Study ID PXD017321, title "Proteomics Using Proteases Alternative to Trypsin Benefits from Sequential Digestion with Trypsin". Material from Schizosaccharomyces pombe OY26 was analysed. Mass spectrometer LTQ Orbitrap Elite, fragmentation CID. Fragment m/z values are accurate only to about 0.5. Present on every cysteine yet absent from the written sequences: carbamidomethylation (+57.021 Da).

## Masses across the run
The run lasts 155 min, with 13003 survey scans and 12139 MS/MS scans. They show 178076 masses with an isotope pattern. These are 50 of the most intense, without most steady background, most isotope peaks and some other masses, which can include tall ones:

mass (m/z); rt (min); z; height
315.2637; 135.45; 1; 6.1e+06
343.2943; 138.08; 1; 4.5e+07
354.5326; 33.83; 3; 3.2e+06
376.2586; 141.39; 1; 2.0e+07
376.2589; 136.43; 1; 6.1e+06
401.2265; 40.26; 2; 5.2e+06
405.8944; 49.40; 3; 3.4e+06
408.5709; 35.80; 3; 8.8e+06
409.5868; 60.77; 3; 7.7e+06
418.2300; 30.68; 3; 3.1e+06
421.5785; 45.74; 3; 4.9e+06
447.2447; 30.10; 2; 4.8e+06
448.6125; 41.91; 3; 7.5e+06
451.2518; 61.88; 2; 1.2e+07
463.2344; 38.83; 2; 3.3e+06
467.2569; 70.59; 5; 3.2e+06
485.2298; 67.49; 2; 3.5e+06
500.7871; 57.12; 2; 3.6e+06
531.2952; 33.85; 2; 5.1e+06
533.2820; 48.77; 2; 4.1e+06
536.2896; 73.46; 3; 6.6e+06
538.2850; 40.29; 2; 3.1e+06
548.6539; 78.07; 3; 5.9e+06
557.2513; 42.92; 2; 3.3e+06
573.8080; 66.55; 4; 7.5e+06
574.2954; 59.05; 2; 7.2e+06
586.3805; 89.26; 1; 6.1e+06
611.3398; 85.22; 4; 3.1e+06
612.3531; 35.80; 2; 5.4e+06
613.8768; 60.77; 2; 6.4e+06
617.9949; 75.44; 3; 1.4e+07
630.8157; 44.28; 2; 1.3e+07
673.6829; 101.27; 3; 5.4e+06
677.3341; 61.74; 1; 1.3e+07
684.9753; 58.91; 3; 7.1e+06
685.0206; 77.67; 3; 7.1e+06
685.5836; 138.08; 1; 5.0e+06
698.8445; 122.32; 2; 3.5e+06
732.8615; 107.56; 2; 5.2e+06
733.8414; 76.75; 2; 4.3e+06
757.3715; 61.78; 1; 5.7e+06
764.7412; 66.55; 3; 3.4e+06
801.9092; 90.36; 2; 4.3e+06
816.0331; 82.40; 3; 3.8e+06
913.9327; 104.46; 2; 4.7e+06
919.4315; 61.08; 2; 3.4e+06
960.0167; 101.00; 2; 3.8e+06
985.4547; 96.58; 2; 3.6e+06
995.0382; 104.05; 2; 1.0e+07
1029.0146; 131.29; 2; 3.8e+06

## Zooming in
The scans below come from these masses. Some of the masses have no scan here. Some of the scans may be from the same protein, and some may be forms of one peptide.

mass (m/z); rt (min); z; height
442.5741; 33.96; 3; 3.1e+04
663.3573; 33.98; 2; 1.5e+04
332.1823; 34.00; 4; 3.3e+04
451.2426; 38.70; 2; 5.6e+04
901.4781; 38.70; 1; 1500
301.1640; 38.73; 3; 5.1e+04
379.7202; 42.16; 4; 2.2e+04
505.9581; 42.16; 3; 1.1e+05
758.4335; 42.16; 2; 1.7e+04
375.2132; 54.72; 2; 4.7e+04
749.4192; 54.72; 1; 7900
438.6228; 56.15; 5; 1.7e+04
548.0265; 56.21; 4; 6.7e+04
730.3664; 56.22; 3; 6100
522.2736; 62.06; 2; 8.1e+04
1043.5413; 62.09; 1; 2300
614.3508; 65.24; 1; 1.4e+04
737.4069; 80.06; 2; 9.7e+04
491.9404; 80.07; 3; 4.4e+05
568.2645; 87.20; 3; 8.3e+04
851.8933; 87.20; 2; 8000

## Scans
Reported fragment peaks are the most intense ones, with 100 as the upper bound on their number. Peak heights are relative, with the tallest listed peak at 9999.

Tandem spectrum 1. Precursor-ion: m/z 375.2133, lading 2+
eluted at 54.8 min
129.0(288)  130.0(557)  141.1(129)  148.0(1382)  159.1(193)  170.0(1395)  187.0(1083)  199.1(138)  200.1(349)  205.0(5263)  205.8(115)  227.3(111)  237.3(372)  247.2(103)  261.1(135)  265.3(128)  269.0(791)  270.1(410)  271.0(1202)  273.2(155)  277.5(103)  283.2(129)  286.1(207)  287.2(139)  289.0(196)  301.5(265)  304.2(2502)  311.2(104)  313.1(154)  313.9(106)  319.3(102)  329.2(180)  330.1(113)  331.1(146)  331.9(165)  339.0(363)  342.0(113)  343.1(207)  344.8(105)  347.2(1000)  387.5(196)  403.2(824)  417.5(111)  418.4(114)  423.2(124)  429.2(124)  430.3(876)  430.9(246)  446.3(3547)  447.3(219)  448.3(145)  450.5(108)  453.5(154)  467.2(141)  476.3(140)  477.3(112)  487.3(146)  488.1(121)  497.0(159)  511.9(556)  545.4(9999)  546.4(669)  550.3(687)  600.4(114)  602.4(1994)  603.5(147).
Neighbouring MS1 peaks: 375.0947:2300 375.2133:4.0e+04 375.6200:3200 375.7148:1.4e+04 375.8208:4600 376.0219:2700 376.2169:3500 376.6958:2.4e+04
Putative peptide: KAFVVGE
Confidence in the match: 0.99
Protein: Obg-like ATPase 1 (SPAC27E2.03c, O13998)
Interpreted peaks: {"y1 +E": 148.0, "y2 +G": 205.0, "y3 +V": 304.2, "y4 +V": 403.2, "y5 +F": 550.3, "b2 +KA": 200.1, "b3 +F": 347.2, "b4 +V": 446.3, "b5 +V": 545.4, "b6 +G": 602.4, "y2-H2O": 187.0, "y3-H2O": 286.1, "b4 M+1": 447.3, "b5 M+1": 546.4, "b6 M+1": 603.5}

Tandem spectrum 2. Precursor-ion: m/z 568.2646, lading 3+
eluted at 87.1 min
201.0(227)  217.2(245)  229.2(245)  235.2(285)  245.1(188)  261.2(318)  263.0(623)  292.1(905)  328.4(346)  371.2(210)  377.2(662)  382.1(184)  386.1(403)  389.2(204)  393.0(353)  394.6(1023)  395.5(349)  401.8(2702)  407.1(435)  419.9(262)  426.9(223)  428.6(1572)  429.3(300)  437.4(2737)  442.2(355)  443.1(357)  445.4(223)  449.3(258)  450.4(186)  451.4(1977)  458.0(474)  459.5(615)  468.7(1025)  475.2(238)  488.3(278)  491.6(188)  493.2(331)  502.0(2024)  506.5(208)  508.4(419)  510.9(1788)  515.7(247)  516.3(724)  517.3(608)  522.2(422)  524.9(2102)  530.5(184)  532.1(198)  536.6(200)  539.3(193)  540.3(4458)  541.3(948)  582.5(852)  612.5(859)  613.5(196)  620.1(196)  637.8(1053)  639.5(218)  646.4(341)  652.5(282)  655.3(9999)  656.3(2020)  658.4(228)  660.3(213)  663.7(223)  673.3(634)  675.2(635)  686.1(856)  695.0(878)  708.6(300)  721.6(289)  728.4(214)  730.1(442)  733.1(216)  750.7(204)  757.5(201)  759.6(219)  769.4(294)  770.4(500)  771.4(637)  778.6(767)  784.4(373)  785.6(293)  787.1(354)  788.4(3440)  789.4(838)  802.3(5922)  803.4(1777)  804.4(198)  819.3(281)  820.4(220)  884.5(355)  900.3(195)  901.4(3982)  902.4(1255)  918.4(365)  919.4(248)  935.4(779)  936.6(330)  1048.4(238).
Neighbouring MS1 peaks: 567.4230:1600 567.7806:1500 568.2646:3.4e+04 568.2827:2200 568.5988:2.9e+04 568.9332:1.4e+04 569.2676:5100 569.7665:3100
Putative peptide: IMHYQDLFDYKTE
Confidence in the match: 0.99
Protein: Obg-like ATPase 1 (SPAC27E2.03c, O13998)
Interpreted peaks: {"y3 +KTE": 377.2, "y4 +Y": 540.3, "y5 +D": 655.3, "y6 +F": 802.3, "y6 2+": 401.8, "b5": 673.3, "b6 +D": 788.4, "b6 2+": 394.6, "b7 +L": 901.4, "b7 2+": 451.4, "b8 2+ +F": 524.9, "b9 2+ +D": 582.5, "a2": 217.2, "y4 M+1": 541.3, "b6 M+1": 789.4, "y6 M+1": 803.4, "b7 M+1": 902.4}

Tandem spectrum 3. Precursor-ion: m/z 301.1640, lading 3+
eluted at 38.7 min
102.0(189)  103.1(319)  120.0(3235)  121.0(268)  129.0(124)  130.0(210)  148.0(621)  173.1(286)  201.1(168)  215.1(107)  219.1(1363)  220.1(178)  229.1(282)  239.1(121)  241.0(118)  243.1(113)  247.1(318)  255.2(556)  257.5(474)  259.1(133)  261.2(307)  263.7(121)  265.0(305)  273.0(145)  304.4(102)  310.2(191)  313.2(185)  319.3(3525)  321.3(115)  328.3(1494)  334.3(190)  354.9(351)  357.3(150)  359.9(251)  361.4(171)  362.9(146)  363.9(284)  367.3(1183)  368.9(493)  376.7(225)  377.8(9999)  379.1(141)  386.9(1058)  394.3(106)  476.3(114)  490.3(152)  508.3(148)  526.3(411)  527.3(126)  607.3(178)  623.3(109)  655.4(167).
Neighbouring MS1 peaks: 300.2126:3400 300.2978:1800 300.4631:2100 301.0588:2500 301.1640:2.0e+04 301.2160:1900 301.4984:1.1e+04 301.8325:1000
Putative peptide: FVEKHLE
Confidence in the match: 0.99
Protein: Obg-like ATPase 1 (SPAC27E2.03c, O13998)
Interpreted peaks: {"y1 +E": 148.0, "y2 +L": 261.2, "y4 +KH": 526.3, "y5 2+ +E": 328.3, "b2 +FV": 247.1, "y1-H2O": 130.0, "y5-H2O 2+": 319.3, "b2-H2O": 229.1, "a2": 219.1, "y6 2+ or b6 2+": 377.8, "F immonium": 120.0, "y4 M+1": 527.3}

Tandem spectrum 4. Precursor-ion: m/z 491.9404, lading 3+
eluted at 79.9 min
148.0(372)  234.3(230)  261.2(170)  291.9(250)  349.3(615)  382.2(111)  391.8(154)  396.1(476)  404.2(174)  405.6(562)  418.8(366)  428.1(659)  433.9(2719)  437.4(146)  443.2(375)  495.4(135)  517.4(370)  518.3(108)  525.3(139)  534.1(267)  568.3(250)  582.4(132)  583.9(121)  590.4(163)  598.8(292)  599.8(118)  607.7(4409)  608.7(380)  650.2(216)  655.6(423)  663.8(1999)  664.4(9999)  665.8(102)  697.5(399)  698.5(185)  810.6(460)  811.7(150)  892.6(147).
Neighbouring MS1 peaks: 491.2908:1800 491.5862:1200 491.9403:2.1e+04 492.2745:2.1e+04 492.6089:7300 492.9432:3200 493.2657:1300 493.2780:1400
Putative peptide: PRQISDIKQFLE
Confidence in the match: 0.99
Protein: Large ribosomal subunit protein eL38A (rpl3801, Q9USR7)
Interpreted peaks: {"y1 +E": 148.0, "y5": 664.4, "y7 +DI": 892.6, "b4": 495.4, "b5 2+ +S": 291.9, "b6 +D": 697.5, "b6 2+": 349.3, "b7 +I": 810.6, "b9 2+ +KQ": 534.1, "b10 2+ +F": 607.7, "b11 2+ +L": 663.8, "b6 M+1": 698.5, "b7 M+1": 811.7}

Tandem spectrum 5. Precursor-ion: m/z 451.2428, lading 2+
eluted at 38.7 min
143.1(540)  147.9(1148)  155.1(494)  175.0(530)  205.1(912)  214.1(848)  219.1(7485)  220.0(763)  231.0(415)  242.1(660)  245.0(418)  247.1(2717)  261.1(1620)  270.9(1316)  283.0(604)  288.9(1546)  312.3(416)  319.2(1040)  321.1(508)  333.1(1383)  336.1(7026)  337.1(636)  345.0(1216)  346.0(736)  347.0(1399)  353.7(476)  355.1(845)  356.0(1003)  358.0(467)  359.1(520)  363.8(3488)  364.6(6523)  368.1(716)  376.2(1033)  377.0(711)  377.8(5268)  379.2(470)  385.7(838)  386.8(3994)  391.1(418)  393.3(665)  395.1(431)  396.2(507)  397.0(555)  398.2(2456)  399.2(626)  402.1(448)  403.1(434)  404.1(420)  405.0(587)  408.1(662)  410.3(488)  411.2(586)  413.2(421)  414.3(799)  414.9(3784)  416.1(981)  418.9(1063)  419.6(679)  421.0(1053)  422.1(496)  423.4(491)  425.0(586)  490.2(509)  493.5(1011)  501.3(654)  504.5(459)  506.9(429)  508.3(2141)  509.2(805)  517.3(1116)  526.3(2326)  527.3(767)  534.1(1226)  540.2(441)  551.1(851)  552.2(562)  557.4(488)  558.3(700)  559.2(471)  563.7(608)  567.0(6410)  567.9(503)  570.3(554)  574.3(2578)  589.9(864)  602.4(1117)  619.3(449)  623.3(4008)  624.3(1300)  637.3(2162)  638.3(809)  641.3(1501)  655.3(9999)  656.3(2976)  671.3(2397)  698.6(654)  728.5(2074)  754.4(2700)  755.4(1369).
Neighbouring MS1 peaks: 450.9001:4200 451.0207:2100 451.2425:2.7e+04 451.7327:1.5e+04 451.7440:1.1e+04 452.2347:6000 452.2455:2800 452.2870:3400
Same neutral mass as scan 3, in a different charge state and at about the same time. The peaks in common include scan 3's b2, y1, y2 and y4.
Putative peptide: FVEKHLE
Confidence in the match: 0.99
Protein: Obg-like ATPase 1 (SPAC27E2.03c, O13998)
Interpreted peaks: {"y1 +E": 147.9, "y2 +L": 261.1, "y3 +H": 398.2, "y4 +K": 526.3, "y5 +E": 655.3, "b2 +FV": 247.1, "b3 +E": 376.2, "b5 +KH": 641.3, "y4-H2O": 508.3, "y5-H2O": 637.3, "b5-H2O": 623.3, "a2": 219.1, "y6 2+ or b6 2+": 377.8, "y6 or b6": 754.4, "y3 M+1": 399.2, "y4 M+1": 527.3, "y5 M+1": 656.3}

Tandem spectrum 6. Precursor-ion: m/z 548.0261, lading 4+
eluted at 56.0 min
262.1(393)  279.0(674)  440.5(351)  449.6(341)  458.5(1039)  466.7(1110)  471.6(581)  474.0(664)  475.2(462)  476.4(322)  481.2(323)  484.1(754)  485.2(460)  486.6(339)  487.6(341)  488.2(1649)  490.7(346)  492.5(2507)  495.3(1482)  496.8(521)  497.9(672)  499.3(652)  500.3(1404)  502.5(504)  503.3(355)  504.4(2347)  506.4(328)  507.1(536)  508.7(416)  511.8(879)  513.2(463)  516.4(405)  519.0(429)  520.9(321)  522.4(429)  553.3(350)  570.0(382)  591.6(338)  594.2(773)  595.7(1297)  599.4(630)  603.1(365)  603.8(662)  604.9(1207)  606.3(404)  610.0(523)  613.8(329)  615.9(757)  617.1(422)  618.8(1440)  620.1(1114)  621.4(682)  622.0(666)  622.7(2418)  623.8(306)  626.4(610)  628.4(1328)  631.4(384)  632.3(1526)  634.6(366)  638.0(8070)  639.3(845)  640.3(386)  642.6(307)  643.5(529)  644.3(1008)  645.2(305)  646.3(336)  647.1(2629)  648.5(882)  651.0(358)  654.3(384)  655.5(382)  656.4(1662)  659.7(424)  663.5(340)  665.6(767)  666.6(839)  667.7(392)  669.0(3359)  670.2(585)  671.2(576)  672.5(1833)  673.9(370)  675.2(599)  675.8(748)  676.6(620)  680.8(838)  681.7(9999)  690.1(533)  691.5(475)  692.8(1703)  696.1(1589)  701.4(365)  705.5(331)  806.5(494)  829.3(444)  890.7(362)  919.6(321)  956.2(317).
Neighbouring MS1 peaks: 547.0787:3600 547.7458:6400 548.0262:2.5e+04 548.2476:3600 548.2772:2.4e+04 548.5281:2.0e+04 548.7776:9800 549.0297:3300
Putative peptide: NACRAAGKYLTKGKEYVME
Confidence in the match: 0.99
Protein: Obg-like ATPase 1 (SPAC27E2.03c, O13998)
Interpreted peaks: {"y2 +ME": 279.0, "y8 2+": 492.5, "y11 2+ +YLT": 680.8, "y17 3+": 669.0, "b6": 644.3, "b7 +G": 701.4, "b16 3+": 604.9, "b17 3+ +V": 638.0, "b18 3+ +M": 681.7, "b6 M+1": 645.2}

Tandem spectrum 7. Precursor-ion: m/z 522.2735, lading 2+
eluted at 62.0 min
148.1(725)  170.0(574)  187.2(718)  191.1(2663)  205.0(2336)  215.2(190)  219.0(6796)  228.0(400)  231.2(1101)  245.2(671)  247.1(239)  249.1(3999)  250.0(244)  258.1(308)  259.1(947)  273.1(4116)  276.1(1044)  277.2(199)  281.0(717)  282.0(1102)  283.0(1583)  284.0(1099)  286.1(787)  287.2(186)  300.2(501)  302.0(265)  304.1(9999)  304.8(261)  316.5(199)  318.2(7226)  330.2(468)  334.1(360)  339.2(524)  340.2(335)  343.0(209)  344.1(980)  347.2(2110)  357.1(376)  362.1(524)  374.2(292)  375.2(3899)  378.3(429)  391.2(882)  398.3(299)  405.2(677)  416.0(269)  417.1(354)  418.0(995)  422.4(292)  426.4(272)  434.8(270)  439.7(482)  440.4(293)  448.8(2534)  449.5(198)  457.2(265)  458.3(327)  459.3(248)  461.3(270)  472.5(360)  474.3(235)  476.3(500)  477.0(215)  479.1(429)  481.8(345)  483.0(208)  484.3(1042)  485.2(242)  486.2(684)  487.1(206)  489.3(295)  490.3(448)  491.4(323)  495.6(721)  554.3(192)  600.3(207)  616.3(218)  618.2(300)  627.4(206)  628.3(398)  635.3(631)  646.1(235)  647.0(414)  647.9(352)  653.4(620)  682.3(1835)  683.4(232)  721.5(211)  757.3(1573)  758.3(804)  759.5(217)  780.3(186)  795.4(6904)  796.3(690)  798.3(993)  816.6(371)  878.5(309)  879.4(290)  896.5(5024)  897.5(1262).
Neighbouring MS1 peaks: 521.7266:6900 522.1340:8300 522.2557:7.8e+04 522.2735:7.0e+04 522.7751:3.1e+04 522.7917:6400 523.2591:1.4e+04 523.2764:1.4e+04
Putative peptide: KVYQYLTE
Confidence in the match: 0.95
Protein: Obg-like ATPase 1 (SPAC27E2.03c, O13998)
Interpreted peaks: {"y1 +E": 148.1, "y2 +T": 249.1, "y3 +L": 362.1, "y5 +QY": 653.4, "b2 +KV": 228.0, "b3 +Y": 391.2, "b5 +QY": 682.3, "b6 +L": 795.4, "b7 +T": 896.5, "b7 2+": 448.8, "y2-H2O": 231.2, "y3-H2O": 344.1, "y5-H2O": 635.3, "y6-H2O": 798.3, "b3-NH3": 374.2, "b7-H2O": 878.5, "b5 M+1": 683.4, "b6 M+1": 796.3, "b7 M+1": 897.5}

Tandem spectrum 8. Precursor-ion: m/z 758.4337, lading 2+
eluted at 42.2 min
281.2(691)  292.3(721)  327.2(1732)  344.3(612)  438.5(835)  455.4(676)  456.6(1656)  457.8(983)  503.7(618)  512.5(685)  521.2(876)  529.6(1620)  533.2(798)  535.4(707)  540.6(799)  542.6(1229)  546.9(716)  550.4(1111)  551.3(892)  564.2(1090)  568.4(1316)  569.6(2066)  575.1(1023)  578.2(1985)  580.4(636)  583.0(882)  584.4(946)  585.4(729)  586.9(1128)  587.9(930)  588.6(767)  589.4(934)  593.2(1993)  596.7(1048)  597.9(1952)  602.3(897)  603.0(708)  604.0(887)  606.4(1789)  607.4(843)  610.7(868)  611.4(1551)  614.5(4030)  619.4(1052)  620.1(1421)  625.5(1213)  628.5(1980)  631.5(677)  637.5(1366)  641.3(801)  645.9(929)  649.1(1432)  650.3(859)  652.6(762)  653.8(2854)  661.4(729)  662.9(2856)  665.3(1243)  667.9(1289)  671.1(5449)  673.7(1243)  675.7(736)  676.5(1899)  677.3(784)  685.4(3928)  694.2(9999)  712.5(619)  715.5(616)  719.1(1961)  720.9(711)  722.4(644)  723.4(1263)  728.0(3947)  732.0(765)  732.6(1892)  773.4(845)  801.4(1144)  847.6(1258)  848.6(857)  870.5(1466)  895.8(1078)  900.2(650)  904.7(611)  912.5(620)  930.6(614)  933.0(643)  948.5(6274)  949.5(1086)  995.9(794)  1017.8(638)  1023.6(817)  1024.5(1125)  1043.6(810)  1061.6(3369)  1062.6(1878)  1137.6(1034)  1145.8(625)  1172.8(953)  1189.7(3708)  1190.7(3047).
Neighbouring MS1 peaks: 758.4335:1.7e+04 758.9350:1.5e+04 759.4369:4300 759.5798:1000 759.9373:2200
Putative peptide: GLRKITSRGANTLE
Confidence in the match: 0.99
Protein: Obg-like ATPase 1 (SPAC27E2.03c, O13998)
Interpreted peaks: {"y8": 847.6, "y9 +T": 948.5, "y10 +I": 1061.6, "y11 +K": 1189.7, "b3 +GLR": 327.2, "b4 +K": 455.4, "b5 +I": 568.4, "b8 +TSR": 912.5, "y3-H2O": 344.3, "y9-H2O": 930.6, "y10-H2O": 1043.6, "b5-H2O": 550.4, "b6-NH3": 652.6, "b10-NH3": 1023.6, "b11-NH3": 1137.6, "y8 M+1": 848.6, "y9 M+1": 949.5, "y10 M+1": 1062.6, "y11 M+1": 1190.7}

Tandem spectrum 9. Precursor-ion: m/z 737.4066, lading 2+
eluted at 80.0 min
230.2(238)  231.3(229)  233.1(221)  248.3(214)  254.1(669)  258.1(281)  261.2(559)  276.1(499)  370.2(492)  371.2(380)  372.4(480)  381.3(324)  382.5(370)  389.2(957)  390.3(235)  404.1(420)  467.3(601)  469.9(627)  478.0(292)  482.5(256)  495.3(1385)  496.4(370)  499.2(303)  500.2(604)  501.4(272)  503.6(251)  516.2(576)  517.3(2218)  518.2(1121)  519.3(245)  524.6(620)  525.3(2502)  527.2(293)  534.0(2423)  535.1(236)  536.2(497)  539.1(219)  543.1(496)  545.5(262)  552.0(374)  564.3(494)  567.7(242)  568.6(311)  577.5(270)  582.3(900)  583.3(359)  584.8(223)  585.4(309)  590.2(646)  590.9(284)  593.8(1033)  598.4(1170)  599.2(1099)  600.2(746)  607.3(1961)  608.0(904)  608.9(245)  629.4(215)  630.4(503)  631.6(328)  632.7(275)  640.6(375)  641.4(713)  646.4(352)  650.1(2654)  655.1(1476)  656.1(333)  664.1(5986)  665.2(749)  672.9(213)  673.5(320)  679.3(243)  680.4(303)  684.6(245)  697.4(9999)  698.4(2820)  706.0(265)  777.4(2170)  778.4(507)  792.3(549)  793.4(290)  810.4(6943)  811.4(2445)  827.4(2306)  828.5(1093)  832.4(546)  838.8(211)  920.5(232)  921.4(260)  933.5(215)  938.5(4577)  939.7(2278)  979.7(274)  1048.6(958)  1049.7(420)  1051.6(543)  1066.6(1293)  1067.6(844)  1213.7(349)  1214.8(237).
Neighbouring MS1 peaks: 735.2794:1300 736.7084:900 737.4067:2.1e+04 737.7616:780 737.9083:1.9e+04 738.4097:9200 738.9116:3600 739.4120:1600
Same neutral mass as scan 4, in a different charge state and at about the same time. Recurring here: scan 4's b4, b6, b7, b9 2+, b10 2+ and b11 2+.
Putative peptide: PRQISDIKQFLE
Confidence in the match: 0.99
Protein: Large ribosomal subunit protein eL38A (rpl3801, Q9USR7)
Interpreted peaks: {"y2 +LE": 261.2, "y4 +QF": 536.2, "y6 +IK": 777.4, "y6 2+": 389.2, "b2 +PR": 254.1, "b4 +QI": 495.3, "b5 +S": 582.3, "b6 +D": 697.4, "b7 +I": 810.4, "b8 +K": 938.5, "b9 +Q": 1066.6, "b9 2+": 534.0, "b10 +F": 1213.7, "b10 2+": 607.3, "b11 2+ +L": 664.1, "y5-H2O": 646.4, "b5-H2O": 564.3, "b6-H2O": 679.3, "b8-H2O": 920.5, "b8-NH3": 921.4, "b9-H2O": 1048.6, "a4": 467.3, "b4 M+1": 496.4, "b5 M+1": 583.3, "b6 M+1": 698.4, "y6 M+1": 778.4, "b7 M+1": 811.4, "b8 M+1": 939.7, "b9-H2O M+1": 1049.7, "b9 M+1": 1067.6, "b10 M+1": 1214.8}

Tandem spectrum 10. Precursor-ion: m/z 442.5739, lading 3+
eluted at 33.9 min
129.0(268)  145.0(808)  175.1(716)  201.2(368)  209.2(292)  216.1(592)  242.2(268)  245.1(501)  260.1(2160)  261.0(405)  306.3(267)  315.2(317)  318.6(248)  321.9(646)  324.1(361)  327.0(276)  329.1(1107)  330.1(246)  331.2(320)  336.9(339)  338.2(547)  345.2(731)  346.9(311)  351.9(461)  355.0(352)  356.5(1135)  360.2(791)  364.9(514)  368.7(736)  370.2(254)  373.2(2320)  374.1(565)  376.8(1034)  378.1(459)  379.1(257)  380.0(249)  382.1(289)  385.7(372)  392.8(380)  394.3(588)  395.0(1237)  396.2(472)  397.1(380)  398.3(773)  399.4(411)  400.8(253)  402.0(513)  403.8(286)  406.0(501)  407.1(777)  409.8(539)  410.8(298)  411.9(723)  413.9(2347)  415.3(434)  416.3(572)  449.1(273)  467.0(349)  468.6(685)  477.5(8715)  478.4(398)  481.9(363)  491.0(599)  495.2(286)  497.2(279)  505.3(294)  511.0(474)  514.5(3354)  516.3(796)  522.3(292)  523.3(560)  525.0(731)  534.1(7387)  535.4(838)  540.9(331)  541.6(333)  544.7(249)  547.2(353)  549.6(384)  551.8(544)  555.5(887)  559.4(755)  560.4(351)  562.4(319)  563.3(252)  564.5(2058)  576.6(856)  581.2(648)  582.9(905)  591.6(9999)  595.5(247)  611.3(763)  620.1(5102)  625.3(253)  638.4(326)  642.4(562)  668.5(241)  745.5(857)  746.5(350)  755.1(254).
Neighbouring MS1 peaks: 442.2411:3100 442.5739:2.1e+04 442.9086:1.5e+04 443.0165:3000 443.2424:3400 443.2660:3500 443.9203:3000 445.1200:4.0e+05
Putative peptide: SGDIAHWKAGKR
Confidence in the match: 0.99
Protein: Obg-like ATPase 1 (SPAC27E2.03c, O13998)
Interpreted peaks: {"y3 +GKR": 360.2, "y5 +KA": 559.4, "y6 +W": 745.5, "y8 2+ +AH": 477.5, "y9 2+ +I": 534.1, "y9 3+": 356.5, "y10 2+ +D": 591.6, "y11 2+ +G": 620.1, "y11 3+": 413.9, "b2 +SG": 145.0, "b3 +D": 260.1, "b6 +IAH": 581.2, "b11 2+": 576.6, "b4 or y6 2+": 373.2, "y5 M+1": 560.4, "y6 M+1": 746.5}

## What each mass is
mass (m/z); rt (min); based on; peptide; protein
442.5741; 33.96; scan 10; SGDIAHWKAGKR; SPAC27E2.03c
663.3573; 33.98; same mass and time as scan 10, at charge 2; SGDIAHWKAGKR; SPAC27E2.03c
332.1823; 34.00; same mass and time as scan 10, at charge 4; SGDIAHWKAGKR; SPAC27E2.03c
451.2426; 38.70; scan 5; FVEKHLE; SPAC27E2.03c
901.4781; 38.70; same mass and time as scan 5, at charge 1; FVEKHLE; SPAC27E2.03c
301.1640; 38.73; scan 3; FVEKHLE; SPAC27E2.03c
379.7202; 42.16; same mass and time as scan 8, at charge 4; GLRKITSRGANTLE; SPAC27E2.03c
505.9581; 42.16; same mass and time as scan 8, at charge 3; GLRKITSRGANTLE; SPAC27E2.03c
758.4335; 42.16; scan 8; GLRKITSRGANTLE; SPAC27E2.03c
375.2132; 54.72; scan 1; KAFVVGE; SPAC27E2.03c
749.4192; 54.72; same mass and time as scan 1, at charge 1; KAFVVGE; SPAC27E2.03c
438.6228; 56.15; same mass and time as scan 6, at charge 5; NACRAAGKYLTKGKEYVME; SPAC27E2.03c
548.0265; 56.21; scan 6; NACRAAGKYLTKGKEYVME; SPAC27E2.03c
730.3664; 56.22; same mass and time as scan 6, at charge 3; NACRAAGKYLTKGKEYVME; SPAC27E2.03c
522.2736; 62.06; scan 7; KVYQYLTE; SPAC27E2.03c
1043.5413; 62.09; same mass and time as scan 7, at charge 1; KVYQYLTE; SPAC27E2.03c
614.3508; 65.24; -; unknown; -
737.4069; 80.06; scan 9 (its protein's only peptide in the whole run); PRQISDIKQFLE; rpl3801 (rests on one peptide)
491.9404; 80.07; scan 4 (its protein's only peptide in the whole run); PRQISDIKQFLE; rpl3801 (rests on one peptide)
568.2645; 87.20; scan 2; IMHYQDLFDYKTE; SPAC27E2.03c
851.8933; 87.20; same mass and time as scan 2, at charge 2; IMHYQDLFDYKTE; SPAC27E2.03c

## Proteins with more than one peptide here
- Scans 1, 2, 3, 5, 6, 7, 8 and 10: 7 peptides of Obg-like ATPase 1 (SPAC27E2.03c, O13998). These scans cover residues 158-178, 191-198 and 342-392 of its 392 residues.